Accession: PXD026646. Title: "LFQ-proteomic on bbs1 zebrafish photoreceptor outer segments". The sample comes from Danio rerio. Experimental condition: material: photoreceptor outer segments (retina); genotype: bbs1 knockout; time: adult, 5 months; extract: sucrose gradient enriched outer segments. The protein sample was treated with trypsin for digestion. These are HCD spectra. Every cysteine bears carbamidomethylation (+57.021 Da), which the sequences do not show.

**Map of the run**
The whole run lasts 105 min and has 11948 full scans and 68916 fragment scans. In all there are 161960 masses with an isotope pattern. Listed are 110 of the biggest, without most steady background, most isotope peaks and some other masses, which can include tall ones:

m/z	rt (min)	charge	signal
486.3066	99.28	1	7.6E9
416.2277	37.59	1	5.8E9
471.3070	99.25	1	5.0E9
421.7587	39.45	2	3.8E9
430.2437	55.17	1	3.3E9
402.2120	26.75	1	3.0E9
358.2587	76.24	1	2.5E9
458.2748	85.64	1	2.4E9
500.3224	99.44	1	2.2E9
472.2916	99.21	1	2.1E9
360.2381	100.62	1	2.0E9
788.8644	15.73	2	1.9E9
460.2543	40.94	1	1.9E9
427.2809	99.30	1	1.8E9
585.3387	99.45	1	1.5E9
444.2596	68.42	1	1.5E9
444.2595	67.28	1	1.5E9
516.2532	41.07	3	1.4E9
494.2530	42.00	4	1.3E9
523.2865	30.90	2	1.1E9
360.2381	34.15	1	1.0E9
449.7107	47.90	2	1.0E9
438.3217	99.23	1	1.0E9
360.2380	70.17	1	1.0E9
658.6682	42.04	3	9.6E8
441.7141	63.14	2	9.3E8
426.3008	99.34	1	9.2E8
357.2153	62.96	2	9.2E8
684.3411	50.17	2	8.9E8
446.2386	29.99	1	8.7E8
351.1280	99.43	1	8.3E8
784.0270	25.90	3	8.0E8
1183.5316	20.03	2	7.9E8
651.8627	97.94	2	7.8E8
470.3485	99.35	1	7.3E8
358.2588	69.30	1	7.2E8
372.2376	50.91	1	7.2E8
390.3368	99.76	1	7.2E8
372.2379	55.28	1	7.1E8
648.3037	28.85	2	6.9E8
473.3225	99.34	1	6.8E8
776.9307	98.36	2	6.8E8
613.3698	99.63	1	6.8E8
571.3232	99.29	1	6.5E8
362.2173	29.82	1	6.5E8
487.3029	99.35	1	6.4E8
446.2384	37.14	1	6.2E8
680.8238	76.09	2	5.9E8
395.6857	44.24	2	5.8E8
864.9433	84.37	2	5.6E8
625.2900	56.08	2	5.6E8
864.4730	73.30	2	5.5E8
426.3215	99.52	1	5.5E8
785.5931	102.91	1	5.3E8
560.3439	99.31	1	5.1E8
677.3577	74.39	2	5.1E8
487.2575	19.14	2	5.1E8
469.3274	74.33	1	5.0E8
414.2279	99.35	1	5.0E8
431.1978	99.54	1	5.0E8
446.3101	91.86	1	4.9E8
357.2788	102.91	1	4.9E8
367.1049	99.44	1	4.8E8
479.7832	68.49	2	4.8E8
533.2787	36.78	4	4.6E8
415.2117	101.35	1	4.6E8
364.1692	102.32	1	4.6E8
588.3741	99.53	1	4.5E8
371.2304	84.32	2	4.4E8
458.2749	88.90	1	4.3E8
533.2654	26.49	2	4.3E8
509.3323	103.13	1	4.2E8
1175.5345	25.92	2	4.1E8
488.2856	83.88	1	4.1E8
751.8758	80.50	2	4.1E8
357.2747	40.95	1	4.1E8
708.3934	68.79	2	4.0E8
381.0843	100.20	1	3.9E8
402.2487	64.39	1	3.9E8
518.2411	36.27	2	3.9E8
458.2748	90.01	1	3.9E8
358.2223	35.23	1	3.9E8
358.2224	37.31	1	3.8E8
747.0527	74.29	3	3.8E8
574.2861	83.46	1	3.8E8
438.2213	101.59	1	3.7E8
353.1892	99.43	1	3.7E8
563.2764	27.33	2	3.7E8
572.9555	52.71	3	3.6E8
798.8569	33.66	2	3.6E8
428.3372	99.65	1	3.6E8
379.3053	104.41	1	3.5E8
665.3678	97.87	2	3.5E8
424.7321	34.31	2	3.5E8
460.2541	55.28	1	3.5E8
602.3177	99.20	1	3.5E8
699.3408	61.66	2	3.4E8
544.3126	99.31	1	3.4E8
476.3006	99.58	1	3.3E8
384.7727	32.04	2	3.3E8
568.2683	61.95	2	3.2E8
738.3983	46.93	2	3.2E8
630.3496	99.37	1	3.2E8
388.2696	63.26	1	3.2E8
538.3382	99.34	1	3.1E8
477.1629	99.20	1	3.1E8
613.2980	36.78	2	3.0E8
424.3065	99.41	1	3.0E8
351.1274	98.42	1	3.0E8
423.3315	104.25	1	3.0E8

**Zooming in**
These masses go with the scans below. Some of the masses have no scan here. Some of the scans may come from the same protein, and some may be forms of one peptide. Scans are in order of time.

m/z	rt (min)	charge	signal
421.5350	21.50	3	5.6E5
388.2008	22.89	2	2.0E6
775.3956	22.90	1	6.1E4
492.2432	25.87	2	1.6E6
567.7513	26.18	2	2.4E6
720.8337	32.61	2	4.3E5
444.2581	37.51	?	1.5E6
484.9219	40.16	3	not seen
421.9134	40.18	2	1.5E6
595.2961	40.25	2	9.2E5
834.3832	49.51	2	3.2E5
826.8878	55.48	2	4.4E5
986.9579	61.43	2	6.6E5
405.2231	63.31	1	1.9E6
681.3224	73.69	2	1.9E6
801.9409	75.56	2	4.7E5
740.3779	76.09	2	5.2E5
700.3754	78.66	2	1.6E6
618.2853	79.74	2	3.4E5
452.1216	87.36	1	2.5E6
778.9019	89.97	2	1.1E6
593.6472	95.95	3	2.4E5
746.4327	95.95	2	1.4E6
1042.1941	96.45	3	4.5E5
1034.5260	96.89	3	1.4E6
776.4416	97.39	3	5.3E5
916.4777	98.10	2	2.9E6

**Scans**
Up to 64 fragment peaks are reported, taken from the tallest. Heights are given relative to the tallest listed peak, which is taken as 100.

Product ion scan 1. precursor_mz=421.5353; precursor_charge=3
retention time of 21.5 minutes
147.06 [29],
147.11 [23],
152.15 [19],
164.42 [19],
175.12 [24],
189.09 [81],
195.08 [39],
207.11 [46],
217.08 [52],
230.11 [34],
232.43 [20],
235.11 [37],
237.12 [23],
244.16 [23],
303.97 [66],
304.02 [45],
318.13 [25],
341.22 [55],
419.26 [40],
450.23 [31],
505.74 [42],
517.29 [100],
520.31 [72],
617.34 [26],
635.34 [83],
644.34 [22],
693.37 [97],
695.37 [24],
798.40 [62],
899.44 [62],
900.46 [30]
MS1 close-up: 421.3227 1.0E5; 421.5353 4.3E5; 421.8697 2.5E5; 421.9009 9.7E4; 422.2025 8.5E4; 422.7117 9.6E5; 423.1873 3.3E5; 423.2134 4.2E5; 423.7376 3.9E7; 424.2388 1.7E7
Fragment assignments: 147.11 (y1) | 419.26 (y4) | 520.31 (y5) | 635.34 (y6) | 798.40 (y7) | 899.44 (y8) | 450.23 (y8²⁺) | 235.11 (b2) | 505.74 (y9-H2O²⁺) | 207.11 (a2) | 318.13 (int. SET)
Proposed sequence: FSETYDTSGKK
How sure: confident, 99%
Close rivals: none in contention
Protein: Inositol polyphosphate 5-phosphatase K isoform X2 (inpp5kb, A0A8M2B205)

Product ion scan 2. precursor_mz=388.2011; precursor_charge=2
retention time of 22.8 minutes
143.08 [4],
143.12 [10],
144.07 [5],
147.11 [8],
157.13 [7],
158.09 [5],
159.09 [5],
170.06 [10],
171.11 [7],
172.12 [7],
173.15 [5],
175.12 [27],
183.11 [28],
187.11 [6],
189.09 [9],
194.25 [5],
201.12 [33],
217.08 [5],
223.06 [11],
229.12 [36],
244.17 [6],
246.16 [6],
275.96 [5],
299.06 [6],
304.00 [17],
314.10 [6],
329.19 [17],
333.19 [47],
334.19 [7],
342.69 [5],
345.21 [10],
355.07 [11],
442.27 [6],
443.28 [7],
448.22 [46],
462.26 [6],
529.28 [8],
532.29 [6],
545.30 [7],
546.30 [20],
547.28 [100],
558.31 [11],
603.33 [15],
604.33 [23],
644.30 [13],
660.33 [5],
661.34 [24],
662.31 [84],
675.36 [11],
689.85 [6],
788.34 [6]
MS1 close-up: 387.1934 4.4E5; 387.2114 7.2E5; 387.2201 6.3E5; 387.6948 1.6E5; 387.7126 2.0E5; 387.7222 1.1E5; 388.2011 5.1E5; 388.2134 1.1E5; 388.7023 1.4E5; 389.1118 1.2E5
Fragment assignments: 175.12 (y1) | 246.16 (y2) | 333.19 (y3) | 448.22 (y4) | 547.28 (y5) | 662.31 (y6) | 229.12 (b2) | 158.09 (y1-NH3) | 529.28 (y5-H2O) | 644.30 (y6-H2O) | 201.12 (a2)
Proposed sequence: LDVDSAR
How sure: confident, 99%
Close rivals: none in contention
Protein: 4-trimethylaminobutyraldehyde dehydrogenase B (aldh9a1b, Q802W2)

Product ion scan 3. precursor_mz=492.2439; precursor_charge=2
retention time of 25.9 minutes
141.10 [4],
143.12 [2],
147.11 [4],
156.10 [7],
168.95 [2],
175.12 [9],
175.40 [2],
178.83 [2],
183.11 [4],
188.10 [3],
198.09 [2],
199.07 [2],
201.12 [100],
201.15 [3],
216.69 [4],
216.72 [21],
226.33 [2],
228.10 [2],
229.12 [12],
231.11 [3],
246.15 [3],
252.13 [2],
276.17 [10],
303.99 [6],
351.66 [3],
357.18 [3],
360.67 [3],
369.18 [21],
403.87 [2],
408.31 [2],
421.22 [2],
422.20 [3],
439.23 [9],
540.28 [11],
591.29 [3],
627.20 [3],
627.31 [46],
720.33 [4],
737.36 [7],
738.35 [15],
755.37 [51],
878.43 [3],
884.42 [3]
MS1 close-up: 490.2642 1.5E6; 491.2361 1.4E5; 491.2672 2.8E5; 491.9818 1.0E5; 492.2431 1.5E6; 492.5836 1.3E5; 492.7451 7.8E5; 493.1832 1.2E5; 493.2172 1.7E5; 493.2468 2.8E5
Fragment assignments: 175.12 (y1) | 276.17 (y2) | 439.23 (y3) | 540.28 (y4) | 627.31 (y5) | 755.37 (y6) | 229.12 (b2) | 357.18 (b3) | 421.22 (y3-H2O) | 422.20 (y3-NH3) | 737.36 (y6-H2O) | 738.35 (y6-NH3) | 369.18 (y6-H2O²⁺) | 201.12 (a2)
Proposed sequence: DIQSTYTR
How sure: confident, 99%
Close rivals: none in contention
Protein: Inositol polyphosphate 5-phosphatase K isoform X2 (inpp5kb, A0A8M2B205)

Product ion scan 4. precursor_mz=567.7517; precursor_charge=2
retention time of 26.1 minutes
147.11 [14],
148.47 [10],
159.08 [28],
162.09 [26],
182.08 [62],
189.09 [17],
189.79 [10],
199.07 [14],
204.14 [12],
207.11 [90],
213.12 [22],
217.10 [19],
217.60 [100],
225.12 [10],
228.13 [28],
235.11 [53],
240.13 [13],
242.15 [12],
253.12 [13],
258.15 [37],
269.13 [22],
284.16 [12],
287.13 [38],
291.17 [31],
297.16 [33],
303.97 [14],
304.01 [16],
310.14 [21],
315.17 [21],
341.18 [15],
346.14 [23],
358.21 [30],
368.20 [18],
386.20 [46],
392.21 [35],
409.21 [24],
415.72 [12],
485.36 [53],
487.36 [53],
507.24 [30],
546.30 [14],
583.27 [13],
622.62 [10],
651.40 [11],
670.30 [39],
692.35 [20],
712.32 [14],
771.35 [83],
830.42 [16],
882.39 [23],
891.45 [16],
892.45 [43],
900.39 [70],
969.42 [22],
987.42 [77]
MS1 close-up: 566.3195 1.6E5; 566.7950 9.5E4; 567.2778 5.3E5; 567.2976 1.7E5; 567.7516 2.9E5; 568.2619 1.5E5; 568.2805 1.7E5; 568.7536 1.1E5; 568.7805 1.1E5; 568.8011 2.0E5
Relative to scan 1, this peptide measures about 128.10 Da lighter. Recurring here: that scan's b2 and y1. Moved by the same mass: that scan's y4 to 291.17 (y3 here), y5 to 392.21 (y4 here), y6 to 507.24 (y5 here), y7 to 670.30 (y6 here), y8 to 771.35 (y7 here).
Fragment assignments: 147.11 (y1) | 204.14 (y2) | 291.17 (y3) | 392.21 (y4) | 507.24 (y5) | 670.30 (y6) | 771.35 (y7) | 900.39 (y8) | 987.42 (y9) | 235.11 (b2) | 882.39 (y8-H2O) | 969.42 (y9-H2O) | 217.10 (b2-H2O) | 346.14 (b3-H2O) | 207.11 (a2)
Proposed sequence: FSETYDTSGK
How sure: confident, 99%
Close rivals: none in contention
Protein: Inositol polyphosphate 5-phosphatase K isoform X2 (inpp5kb, A0A8M2B205)

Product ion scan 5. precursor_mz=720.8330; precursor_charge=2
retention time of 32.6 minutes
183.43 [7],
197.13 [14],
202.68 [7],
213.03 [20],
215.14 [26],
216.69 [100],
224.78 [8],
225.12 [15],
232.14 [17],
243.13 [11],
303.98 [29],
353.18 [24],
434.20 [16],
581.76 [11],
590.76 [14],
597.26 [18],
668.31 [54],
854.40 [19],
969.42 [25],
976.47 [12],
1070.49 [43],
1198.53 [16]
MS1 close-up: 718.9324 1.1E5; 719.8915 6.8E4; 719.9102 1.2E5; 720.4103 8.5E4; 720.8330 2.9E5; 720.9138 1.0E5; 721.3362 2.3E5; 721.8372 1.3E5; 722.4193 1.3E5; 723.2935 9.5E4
Fragment assignments: 232.14 (y2) | 434.20 (y4) | 597.26 (y5) | 668.31 (y6) | 854.40 (y8) | 969.42 (y9) | 1070.49 (y10) | 1198.53 (y11) | 243.13 (b2) | 590.76 (y11-H2O²⁺) | 225.12 (b2-H2O) | 353.18 (b3-H2O) | 215.14 (a2)
Proposed sequence: EIQTDSVAYSDGR
How sure: confident, 99%
Close rivals: none in contention
Protein: Multiple PDZ domain protein isoform X1 (si:dkey-92j12.5, A0AB32TVH8)

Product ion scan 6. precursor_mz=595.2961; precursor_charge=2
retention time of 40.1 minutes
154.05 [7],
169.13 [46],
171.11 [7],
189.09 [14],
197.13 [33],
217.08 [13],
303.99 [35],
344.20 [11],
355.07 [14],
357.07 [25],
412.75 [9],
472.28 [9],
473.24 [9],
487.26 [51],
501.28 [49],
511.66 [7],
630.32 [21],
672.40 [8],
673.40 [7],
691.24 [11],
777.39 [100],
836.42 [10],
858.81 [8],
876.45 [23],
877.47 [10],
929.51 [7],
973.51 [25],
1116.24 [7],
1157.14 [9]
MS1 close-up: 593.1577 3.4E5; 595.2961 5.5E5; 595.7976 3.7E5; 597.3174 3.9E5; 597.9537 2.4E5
Fragment assignments: 501.28 (y5) | 630.32 (y6) | 777.39 (y7) | 876.45 (y8) | 973.51 (y9) | 487.26 (y9²⁺) | 217.08 (b2) | 189.09 (a2) | 169.13 (int. PV-CO) | 197.13 (int. PV) | 344.20 (int. PVF) | 473.24 (int. EPVF)
Proposed sequence: SEPVFEPATGR
How sure: confident, 99%
Close rivals: none in contention
Protein: 4-trimethylaminobutyraldehyde dehydrogenase B (aldh9a1b, Q802W2)

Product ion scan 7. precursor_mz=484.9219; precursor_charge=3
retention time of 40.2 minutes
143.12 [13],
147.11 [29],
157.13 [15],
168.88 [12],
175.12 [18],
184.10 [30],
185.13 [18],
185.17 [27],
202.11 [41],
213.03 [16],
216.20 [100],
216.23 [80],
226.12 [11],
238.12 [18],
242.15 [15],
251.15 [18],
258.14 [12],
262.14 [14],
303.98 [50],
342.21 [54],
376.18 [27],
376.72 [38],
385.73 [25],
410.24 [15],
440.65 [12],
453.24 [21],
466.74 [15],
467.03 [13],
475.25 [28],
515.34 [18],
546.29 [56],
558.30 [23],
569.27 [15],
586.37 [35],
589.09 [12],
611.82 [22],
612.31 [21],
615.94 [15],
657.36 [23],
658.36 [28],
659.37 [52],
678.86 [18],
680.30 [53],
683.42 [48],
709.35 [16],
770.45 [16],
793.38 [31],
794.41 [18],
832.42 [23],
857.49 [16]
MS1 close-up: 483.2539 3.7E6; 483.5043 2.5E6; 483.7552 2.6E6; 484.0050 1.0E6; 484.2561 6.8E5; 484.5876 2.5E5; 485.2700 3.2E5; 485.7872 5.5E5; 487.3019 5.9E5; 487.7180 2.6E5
Fragment assignments: 147.11 (y1) | 262.14 (y2) | 376.18 (y3) | 475.25 (y4) | 546.29 (y5) | 659.37 (y6) | 251.15 (b2) | 680.30 (b6) | 793.38 (b7)
Proposed sequence: LHEGDQILAVNDK at M+1
How sure: confident, 99%
Close rivals: none in contention
Protein: Multiple PDZ domain protein isoform X1 (si:dkey-92j12.5, A0AB32TVH8)

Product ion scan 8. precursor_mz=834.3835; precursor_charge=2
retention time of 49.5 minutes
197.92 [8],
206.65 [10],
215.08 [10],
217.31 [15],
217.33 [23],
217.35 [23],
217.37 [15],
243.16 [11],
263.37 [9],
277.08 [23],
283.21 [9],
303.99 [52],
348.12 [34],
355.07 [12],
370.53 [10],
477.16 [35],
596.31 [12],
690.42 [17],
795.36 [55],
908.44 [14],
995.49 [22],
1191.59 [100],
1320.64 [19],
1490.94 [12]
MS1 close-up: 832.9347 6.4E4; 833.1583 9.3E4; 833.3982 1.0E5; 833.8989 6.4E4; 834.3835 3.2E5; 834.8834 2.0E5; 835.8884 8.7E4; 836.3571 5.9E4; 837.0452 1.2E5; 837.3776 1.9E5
Fragment assignments: 795.36 (y7) | 908.44 (y8) | 995.49 (y9) | 1191.59 (y11) | 596.31 (y11²⁺) | 1320.64 (y12) | 277.08 (b2) | 348.12 (b3) | 477.16 (b4)
Proposed sequence: M[Oxidation]EAEPVSIPSSGYER
How sure: fairly confident, 90%
Close rivals: none in contention
Protein: Multiple PDZ domain protein isoform X1 (si:dkey-92j12.5, A0AB32TVH8)

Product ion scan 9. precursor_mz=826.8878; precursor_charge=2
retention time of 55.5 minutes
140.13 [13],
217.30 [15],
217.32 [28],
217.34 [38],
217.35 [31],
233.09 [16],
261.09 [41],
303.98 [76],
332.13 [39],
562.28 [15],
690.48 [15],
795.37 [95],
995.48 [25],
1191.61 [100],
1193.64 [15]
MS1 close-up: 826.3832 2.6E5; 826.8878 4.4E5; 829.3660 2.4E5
Fragment assignments: 795.37 (y7) | 995.48 (y9) | 1191.61 (y11) | 261.09 (b2) | 332.13 (b3) | 233.09 (a2)
Proposed sequence: MEAEPVSIPSSGYER at M+1
How sure: fairly confident, 90%
Close rivals: none in contention
Protein: Multiple PDZ domain protein isoform X1 (si:dkey-92j12.5, A0AB32TVH8)

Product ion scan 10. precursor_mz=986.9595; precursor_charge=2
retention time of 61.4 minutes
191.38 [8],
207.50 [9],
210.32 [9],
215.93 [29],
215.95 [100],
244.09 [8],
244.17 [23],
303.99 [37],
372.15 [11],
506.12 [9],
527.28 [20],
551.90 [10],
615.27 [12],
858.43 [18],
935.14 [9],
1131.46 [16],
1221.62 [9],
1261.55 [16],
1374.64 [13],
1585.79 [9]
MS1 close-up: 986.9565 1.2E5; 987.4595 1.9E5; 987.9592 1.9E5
Fragment assignments: 244.17 (y2) | 527.28 (y5) | 858.43 (y8) | 1261.55 (y12) | 1374.64 (y13) | 244.09 (b2) | 372.15 (b4) | 615.27 (int. PFSPAD)
Proposed sequence: NEGAQVLCGGEPFSPADPK
How sure: fairly confident, 90%
Close rivals: none in contention
Protein: 4-trimethylaminobutyraldehyde dehydrogenase B (aldh9a1b, Q802W2)

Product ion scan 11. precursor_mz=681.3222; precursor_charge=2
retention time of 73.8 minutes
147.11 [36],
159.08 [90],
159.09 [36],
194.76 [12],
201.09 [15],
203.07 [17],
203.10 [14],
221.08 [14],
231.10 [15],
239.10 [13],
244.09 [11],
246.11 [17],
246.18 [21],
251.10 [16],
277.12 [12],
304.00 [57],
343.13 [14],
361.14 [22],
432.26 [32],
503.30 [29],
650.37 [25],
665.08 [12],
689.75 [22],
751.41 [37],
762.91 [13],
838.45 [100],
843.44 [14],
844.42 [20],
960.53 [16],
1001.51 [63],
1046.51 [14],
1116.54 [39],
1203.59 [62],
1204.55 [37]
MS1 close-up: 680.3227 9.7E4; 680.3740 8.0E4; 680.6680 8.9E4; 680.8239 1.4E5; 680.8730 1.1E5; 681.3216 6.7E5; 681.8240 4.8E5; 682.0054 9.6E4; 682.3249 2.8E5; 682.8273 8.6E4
Fragment assignments: 147.11 (y1) | 246.18 (y2) | 432.26 (y3) | 503.30 (y4) | 650.37 (y5) | 751.41 (y6) | 838.45 (y7) | 1001.51 (y8) | 1116.54 (y9) | 159.08 (b2) | 246.11 (b3) | 361.14 (b4) | 343.13 (b4-H2O) | 203.07 (int. SD) | 251.10 (int. YS) | 159.09 (Imm-W)
Proposed sequence: SASDYSTFAWVK
How sure: confident, 99%
Close rivals: none in contention
Protein: Inositol polyphosphate 5-phosphatase K isoform X2 (inpp5kb, A0A8M2B205)

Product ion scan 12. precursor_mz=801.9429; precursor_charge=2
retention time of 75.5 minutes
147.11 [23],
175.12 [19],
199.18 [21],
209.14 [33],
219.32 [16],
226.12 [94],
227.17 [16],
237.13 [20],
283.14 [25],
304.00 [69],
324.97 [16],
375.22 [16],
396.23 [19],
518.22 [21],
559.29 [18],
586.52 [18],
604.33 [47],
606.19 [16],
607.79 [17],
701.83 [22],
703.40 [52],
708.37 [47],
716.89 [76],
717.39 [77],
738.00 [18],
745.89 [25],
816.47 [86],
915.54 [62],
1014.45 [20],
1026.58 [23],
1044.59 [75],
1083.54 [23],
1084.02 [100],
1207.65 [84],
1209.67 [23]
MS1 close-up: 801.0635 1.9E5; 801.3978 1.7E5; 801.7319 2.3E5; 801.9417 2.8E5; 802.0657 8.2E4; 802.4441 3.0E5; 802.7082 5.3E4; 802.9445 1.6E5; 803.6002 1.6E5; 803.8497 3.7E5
Fragment assignments: 147.11 (y1) | 375.22 (y3) | 604.33 (y5) | 703.40 (y6) | 816.47 (y7) | 915.54 (y8) | 1044.59 (y9) | 1207.65 (y10) | 716.89 (y12²⁺) | 396.23 (b4) | 559.29 (b5) | 1026.58 (y9-H2O) | 708.37 (y12-NH3²⁺) | 226.12 (int. PQ) | 283.14 (int. GPQ) | 518.22 (int. PQYE) | 717.39 (y12²⁺ M+1)
Proposed sequence: LGPQYEVLVTQVEK
How sure: confident, 99%
Close rivals: none in contention
Protein: Multiple PDZ domain protein isoform X1 (si:dkey-92j12.5, A0AB32TVH8)

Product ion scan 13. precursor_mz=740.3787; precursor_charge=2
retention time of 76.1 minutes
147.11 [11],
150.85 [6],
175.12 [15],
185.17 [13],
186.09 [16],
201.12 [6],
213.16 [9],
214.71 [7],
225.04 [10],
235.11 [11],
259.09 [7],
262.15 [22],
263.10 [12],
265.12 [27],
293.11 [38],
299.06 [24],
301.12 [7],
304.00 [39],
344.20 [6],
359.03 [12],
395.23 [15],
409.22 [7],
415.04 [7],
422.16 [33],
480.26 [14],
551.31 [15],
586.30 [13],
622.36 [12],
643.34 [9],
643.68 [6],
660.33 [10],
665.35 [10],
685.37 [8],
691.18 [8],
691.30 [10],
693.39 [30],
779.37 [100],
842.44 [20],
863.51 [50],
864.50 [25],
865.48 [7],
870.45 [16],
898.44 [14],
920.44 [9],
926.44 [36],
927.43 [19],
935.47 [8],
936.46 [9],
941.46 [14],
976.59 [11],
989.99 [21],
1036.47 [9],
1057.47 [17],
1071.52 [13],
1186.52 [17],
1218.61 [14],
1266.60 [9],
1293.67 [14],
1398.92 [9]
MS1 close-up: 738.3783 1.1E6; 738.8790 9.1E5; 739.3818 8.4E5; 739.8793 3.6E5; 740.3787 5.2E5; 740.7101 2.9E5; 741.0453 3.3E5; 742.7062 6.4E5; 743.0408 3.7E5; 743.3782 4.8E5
Fragment assignments: 147.11 (y1) | 395.23 (y3) | 622.36 (y6) | 693.39 (y7) | 863.51 (y9) | 976.59 (y10) | 1293.67 (y13) | 186.09 (b2) | 301.12 (b3)
Proposed sequence: ANDSDLGLAAGVFTK at M+1
How sure: confident, 99%
Close rivals: none in contention
Protein: 4-trimethylaminobutyraldehyde dehydrogenase B (aldh9a1b, Q802W2)

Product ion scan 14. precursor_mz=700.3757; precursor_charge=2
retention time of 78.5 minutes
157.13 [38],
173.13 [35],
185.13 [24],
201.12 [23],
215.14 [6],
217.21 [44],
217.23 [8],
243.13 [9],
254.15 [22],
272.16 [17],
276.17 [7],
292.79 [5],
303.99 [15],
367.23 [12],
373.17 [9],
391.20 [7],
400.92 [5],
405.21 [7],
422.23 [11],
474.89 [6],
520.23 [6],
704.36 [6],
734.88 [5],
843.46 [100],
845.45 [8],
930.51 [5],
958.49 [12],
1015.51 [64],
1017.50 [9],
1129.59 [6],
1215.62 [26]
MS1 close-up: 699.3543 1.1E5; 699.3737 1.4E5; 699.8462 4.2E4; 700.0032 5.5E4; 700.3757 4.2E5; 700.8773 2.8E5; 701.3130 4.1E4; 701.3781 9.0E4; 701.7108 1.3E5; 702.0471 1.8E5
Fragment assignments: 276.17 (y2) | 405.21 (y3) | 520.23 (y4) | 843.46 (y7) | 422.23 (y7²⁺) | 958.49 (y8) | 1015.51 (y9) | 1215.62 (y11) | 185.13 (b2) | 272.16 (b3) | 254.15 (b3-H2O) | 367.23 (b4-H2O) | 157.13 (a2) | 173.13 (int. IS-CO) | 201.12 (int. IS) | 373.17 (int. SIGD)
Proposed sequence: AISIGDPLLDETR
How sure: confident, 99%
Close rivals: none in contention
Protein: 4-trimethylaminobutyraldehyde dehydrogenase B (aldh9a1b, Q802W2)

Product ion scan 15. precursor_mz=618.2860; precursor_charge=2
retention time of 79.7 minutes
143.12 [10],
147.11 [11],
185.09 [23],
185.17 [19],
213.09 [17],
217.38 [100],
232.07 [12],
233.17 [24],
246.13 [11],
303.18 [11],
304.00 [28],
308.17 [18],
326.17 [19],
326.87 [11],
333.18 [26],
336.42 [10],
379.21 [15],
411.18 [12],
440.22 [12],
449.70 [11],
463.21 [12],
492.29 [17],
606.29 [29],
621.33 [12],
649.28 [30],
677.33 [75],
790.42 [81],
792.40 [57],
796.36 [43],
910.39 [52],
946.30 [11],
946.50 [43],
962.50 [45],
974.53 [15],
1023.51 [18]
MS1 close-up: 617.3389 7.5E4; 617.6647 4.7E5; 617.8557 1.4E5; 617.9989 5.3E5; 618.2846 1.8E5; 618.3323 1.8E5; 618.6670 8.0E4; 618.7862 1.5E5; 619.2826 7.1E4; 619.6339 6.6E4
Fragment assignments: 303.18 (y3) | 463.21 (y4) | 649.28 (y5) | 796.36 (y6) | 910.39 (y7) | 213.09 (b2) | 326.17 (b3) | 440.22 (b4) | 185.09 (a2)
Proposed sequence: DPLNFWCGAR
How sure: confident, 99%
Close rivals: none in contention
Protein: 4-trimethylaminobutyraldehyde dehydrogenase B (aldh9a1b, Q802W2)
Likely also present: VAHALENGLGVIACIGEK/3 at m/z 617.66, with 147.11 (y1) | 308.17 (b3) | 333.18 (y3) | 379.21 (b4) | 492.29 (b5) | 606.29 (y5) | 621.33 (b6) | 677.33 (y6) | 790.42 (y7) | 792.40 (b8) | 946.50 (y9)

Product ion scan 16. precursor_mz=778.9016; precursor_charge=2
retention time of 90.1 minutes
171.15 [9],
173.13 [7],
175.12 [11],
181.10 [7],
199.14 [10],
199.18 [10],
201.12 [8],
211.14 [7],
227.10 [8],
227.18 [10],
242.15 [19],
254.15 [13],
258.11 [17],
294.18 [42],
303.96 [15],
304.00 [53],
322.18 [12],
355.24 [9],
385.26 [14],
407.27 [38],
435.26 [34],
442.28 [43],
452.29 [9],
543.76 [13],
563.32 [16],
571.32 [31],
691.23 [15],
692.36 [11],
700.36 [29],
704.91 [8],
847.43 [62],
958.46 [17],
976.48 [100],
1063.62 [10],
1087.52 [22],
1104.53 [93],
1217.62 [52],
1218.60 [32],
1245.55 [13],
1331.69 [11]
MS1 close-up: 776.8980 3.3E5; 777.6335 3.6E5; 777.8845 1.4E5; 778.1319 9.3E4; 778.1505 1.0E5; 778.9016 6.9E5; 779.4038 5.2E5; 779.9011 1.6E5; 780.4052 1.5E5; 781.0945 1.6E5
Fragment assignments: 175.12 (y1) | 385.26 (y3) | 442.28 (y4) | 571.32 (y5) | 700.36 (y6) | 847.43 (y7) | 976.48 (y8) | 1104.53 (y9) | 1217.62 (y10) | 227.10 (b2) | 958.46 (y8-H2O) | 1087.52 (y9-NH3) | 543.76 (y9-H2O²⁺) | 322.18 (b3-H2O) | 435.26 (b4-H2O) | 563.32 (b5-H2O) | 692.36 (b6-H2O) | 199.18 (int. IL-CO) | 211.14 (int. PI) | 227.18 (int. IL) | 242.15 (int. LQ) | 258.11 (int. QE) | 452.29 (int. PILQ)
Proposed sequence: EPILQEFEEGPLR
How sure: confident, 99%
Close rivals: none in contention
Protein: Inositol polyphosphate 5-phosphatase K isoform X2 (inpp5kb, A0A8M2B205)

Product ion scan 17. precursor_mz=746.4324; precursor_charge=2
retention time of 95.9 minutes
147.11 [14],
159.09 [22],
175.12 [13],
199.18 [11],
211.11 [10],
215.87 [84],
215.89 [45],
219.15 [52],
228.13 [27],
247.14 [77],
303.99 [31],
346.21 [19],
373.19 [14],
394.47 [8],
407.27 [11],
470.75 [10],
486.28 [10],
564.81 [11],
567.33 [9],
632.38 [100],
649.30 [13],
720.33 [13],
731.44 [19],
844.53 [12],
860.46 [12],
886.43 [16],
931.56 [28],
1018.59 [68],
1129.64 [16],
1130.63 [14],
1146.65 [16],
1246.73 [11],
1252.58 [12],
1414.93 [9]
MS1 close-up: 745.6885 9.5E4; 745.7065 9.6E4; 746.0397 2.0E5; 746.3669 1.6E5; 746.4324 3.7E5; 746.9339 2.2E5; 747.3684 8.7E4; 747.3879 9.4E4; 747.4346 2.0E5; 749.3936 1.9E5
Fragment assignments: 147.11 (y1) | 407.27 (y3) | 632.38 (y5) | 731.44 (y6) | 844.53 (y7) | 931.56 (y8) | 1018.59 (y9) | 1146.65 (y10) | 247.14 (b2) | 346.21 (b3) | 1129.64 (y10-NH3) | 219.15 (a2) | 228.13 (int. VQ) | 486.28 (int. PQFL)
Proposed sequence: VFVQSSIVPQFLK
How sure: confident, 99%
Close rivals: none in contention
Protein: 4-trimethylaminobutyraldehyde dehydrogenase B (aldh9a1b, Q802W2)

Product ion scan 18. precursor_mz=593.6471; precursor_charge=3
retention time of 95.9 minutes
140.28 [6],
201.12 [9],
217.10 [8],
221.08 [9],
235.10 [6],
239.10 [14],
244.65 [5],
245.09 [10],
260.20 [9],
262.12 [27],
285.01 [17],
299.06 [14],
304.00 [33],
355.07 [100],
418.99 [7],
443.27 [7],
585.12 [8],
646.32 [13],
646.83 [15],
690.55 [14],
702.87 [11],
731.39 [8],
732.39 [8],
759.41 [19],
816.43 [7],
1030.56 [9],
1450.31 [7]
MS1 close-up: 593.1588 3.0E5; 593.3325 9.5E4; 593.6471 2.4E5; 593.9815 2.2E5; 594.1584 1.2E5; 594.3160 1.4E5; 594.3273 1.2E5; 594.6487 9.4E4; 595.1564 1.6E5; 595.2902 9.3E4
Fragment assignments: 260.20 (y2) | 646.32 (y10²⁺) | 702.87 (y11²⁺) | 759.41 (y12²⁺) | 816.43 (y13²⁺) | 262.12 (b2) | 245.09 (b2-NH3) | 646.83 (y10²⁺ M+1)
Proposed sequence: FNLLWDRDQLSMLK
How sure: fairly confident, 90%
Close rivals: none in contention
Protein: Inositol polyphosphate 5-phosphatase K isoform X2 (inpp5kb, A0A8M2B205)

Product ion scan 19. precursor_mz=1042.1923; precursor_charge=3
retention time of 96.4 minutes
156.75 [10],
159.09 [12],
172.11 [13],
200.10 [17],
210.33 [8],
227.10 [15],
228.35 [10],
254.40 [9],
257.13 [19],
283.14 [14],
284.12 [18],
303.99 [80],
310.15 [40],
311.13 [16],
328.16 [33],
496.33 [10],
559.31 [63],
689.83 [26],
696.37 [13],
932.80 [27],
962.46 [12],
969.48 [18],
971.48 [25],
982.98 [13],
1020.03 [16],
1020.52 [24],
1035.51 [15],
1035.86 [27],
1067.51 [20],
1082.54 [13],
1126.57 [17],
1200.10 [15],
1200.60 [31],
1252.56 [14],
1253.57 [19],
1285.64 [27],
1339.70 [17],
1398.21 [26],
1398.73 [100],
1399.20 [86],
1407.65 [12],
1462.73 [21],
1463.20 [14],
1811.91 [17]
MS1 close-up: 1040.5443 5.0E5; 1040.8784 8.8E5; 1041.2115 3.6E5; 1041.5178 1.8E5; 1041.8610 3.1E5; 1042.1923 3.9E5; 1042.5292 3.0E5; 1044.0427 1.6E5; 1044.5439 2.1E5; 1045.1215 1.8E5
Fragment assignments: 559.31 (y5) | 696.37 (y6) | 969.48 (y8) | 1339.70 (y12) | 1811.91 (y17) | 1020.03 (y19²⁺) | 1126.57 (y21²⁺) | 1200.10 (y22²⁺) | 1398.21 (y26²⁺) | 200.10 (b2) | 257.13 (b3) | 328.16 (b4) | 310.15 (b4-H2O) | 311.13 (b4-NH3) | 1067.51 (b11-NH3) | 172.11 (a2) | 1035.51 (parent-H2O³⁺) | 1035.86 (parent-NH3³⁺) | 284.12 (int. PEG) | 1020.52 (y19²⁺ M+1) | 1200.60 (y22²⁺ M+1)
Proposed sequence: QAGAPEGLFNVVQGGQETGSLLCLHPSVEK at M+2
How sure: fairly confident, 90%
Close rivals: none in contention
Protein: 4-trimethylaminobutyraldehyde dehydrogenase B (aldh9a1b, Q802W2)

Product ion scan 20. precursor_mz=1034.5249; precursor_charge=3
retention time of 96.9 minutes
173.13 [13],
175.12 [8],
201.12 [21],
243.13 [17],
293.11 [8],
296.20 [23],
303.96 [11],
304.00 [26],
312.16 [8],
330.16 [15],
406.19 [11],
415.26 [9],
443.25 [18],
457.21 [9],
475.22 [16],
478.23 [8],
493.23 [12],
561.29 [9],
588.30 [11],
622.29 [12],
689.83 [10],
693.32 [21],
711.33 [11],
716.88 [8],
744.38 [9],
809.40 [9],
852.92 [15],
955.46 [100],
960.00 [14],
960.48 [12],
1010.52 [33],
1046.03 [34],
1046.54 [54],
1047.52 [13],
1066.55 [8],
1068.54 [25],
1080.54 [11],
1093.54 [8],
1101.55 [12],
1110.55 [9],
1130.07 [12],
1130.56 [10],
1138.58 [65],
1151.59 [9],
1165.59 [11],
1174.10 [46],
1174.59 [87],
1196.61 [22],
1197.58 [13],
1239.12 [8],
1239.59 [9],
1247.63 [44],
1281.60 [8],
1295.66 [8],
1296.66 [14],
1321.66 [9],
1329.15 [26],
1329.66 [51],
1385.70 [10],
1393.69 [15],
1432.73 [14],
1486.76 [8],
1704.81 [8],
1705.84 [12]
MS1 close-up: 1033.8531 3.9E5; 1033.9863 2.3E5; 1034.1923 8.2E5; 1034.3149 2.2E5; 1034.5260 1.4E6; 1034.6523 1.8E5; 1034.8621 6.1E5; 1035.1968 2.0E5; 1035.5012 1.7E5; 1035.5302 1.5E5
Fragment assignments: 175.12 (y1) | 744.38 (y6) | 955.46 (y9) | 478.23 (y9²⁺) | 1068.54 (y10) | 1196.61 (y11) | 1295.66 (y12) | 1432.73 (y13) | 716.88 (y13²⁺) | 809.40 (y15²⁺) | 1704.81 (y16) | 852.92 (y16²⁺) | 960.00 (y18²⁺) | 1010.52 (y19²⁺) | 1046.03 (y20²⁺) | 1138.58 (y22²⁺) | 1174.10 (y23²⁺) | 1247.63 (y24²⁺) | 1329.15 (y25²⁺) | 1393.69 (y26²⁺) | 201.12 (b2) | 443.25 (b4) | 1080.54 (b10) | 1101.55 (y21-NH3²⁺) | 1130.07 (y22-NH3²⁺) | 1165.59 (y23-NH3²⁺) | 1239.12 (y24-NH3²⁺) | 296.20 (b3-H2O) | 588.30 (b5-H2O) | 173.13 (a2) | 415.26 (a4) | 243.13 (int. IE) | 293.11 (int. EY) | 312.16 (int. SIE-H2O) | 330.16 (int. SIE) | 493.23 (int. SIEY) | 1046.54 (y20²⁺ M+1) | 1296.66 (y12 M+1) | 1329.66 (y25²⁺ M+1)
Proposed sequence: LSIEYFAGQATTLSGQHVQLPGGSFAYTR at M+2
How sure: confident, 99%
Close rivals: none in contention
Protein: 4-trimethylaminobutyraldehyde dehydrogenase B (aldh9a1b, Q802W2)

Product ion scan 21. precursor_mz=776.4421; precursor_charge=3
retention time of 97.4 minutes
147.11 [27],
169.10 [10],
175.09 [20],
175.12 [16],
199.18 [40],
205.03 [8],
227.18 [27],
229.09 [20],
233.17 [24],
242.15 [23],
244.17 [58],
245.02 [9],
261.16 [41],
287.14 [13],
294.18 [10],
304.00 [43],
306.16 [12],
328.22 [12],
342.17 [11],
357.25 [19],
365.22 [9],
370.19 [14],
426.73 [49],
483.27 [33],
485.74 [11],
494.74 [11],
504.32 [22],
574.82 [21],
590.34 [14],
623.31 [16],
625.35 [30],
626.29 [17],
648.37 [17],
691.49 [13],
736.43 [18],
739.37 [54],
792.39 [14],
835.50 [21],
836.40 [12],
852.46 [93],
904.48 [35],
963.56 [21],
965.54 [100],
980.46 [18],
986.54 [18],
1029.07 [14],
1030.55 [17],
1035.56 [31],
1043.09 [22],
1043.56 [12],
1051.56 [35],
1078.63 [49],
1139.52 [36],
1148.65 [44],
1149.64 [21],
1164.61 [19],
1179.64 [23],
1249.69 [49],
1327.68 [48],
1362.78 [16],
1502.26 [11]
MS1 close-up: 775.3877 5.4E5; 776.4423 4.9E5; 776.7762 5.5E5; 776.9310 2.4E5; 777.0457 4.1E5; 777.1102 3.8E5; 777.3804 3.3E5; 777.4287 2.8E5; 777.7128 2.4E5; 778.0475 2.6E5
Fragment assignments: 147.11 (y1) | 244.17 (y2) | 357.25 (y3) | 736.43 (y6) | 835.50 (y7) | 963.56 (y8) | 1148.65 (y10) | 574.82 (y10²⁺) | 1249.69 (y11) | 625.35 (y11²⁺) | 1362.78 (y12) | 1029.07 (y18²⁺) | 626.29 (b5) | 739.37 (b6) | 370.19 (b6²⁺) | 852.46 (b7) | 426.73 (b7²⁺) | 965.54 (b8) | 483.27 (b8²⁺) | 1078.63 (b9) | 590.34 (b10²⁺) | 199.18 (int. IL-CO) | 227.18 (int. IL) | 287.14 (int. TGQ) | 328.22 (int. LIT)
Proposed sequence: RNPEEILLITGQQVELHLPK
How sure: confident, 99%
Close rivals: none in contention
Protein: Multiple PDZ domain protein isoform X1 (si:dkey-92j12.5, A0AB32TVH8)

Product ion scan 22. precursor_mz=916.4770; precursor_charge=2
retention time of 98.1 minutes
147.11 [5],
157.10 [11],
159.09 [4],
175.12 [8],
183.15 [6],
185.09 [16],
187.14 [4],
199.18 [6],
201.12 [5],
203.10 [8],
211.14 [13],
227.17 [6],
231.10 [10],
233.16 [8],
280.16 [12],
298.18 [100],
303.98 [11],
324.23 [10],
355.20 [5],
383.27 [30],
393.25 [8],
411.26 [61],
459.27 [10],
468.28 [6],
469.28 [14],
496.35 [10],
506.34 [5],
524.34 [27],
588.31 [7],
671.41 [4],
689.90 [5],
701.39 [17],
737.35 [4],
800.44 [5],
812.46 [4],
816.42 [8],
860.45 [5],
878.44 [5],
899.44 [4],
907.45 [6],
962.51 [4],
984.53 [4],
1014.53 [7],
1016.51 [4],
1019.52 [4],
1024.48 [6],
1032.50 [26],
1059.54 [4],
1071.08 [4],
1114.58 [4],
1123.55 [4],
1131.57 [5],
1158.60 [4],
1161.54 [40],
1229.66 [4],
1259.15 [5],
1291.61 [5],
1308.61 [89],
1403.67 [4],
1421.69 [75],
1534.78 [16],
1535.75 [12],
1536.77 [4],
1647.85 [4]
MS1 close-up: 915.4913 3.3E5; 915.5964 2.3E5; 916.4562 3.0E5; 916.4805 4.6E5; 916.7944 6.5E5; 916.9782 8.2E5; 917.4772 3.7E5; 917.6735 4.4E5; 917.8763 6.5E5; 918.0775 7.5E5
Fragment assignments: 175.12 (y1) | 459.27 (y4) | 588.31 (y5) | 701.39 (y6) | 816.42 (y7) | 1032.50 (y9) | 1161.54 (y10) | 1308.61 (y11) | 1421.69 (y12) | 1534.78 (y13) | 1647.85 (y14) | 185.09 (b2) | 298.18 (b3) | 411.26 (b4) | 524.34 (b5) | 671.41 (b6) | 1403.67 (y12-H2O) | 280.16 (b3-H2O) | 393.25 (b4-H2O) | 506.34 (b5-H2O) | 157.10 (a2) | 383.27 (a4) | 496.35 (a5) | 183.15 (int. PL-CO) | 199.18 (int. LI-CO) | 211.14 (int. PL) | 227.17 (int. LI) | 324.23 (int. PLI)
Proposed sequence: SPLIIFEDTDLENAVR
How sure: confident, 99%
Close rivals: none in contention
Protein: 4-trimethylaminobutyraldehyde dehydrogenase B (aldh9a1b, Q802W2)

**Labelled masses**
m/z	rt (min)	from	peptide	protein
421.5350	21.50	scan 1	FSETYDTSGKK	inpp5kb
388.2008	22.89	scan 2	LDVDSAR	aldh9a1b
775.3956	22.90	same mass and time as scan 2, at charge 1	LDVDSAR	aldh9a1b
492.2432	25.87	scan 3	DIQSTYTR	inpp5kb
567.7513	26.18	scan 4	FSETYDTSGK	inpp5kb
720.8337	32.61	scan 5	EIQTDSVAYSDGR	si:dkey-92j12.5
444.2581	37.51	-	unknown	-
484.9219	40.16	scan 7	LHEGDQILAVNDK at M+1	si:dkey-92j12.5
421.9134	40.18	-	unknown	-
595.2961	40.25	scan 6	SEPVFEPATGR	aldh9a1b
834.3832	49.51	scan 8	M[Oxidation]EAEPVSIPSSGYER	si:dkey-92j12.5
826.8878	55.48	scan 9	MEAEPVSIPSSGYER at M+1	si:dkey-92j12.5
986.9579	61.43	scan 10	NEGAQVLCGGEPFSPADPK	aldh9a1b
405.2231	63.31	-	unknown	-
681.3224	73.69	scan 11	SASDYSTFAWVK	inpp5kb
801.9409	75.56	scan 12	LGPQYEVLVTQVEK	si:dkey-92j12.5
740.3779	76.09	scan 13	ANDSDLGLAAGVFTK at M+1	aldh9a1b
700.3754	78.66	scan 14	AISIGDPLLDETR	aldh9a1b
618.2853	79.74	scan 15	DPLNFWCGAR	aldh9a1b
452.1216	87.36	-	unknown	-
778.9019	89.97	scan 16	EPILQEFEEGPLR	inpp5kb
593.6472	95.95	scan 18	FNLLWDRDQLSMLK	inpp5kb
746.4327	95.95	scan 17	VFVQSSIVPQFLK	aldh9a1b
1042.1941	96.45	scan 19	QAGAPEGLFNVVQGGQETGSLLCLHPSVEK at M+2	aldh9a1b
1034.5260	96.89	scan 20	LSIEYFAGQATTLSGQHVQLPGGSFAYTR at M+2	aldh9a1b
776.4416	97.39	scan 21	RNPEEILLITGQQVELHLPK	si:dkey-92j12.5
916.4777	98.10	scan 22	SPLIIFEDTDLENAVR	aldh9a1b

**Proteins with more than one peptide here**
- Scans 1, 3, 4, 11, 16 and 18: 6 peptides of Inositol polyphosphate 5-phosphatase K isoform X2 (inpp5kb, A0A8M2B205). These scans cover residues 170-177, 272-285, 288-300, 310-320 and 437-448 of its 517 residues.
- Scans 2, 6, 10, 13, 14, 15, 17, 19, 20 and 22: 10 peptides of 4-trimethylaminobutyraldehyde dehydrogenase B (aldh9a1b, Q802W2). These scans cover residues 33-42, 52-62, 132-167, 222-251, 283-298, 318-330, 338-350, 372-390 and 436-450 of its 518 residues.
- Scans 5, 7, 8, 9, 12 and 21: 5 peptides of Multiple PDZ domain protein isoform X1 (si:dkey-92j12.5, A0AB32TVH8). These scans cover residues 199-224, 406-425, 527-540 and 803-817 of its 1894 residues.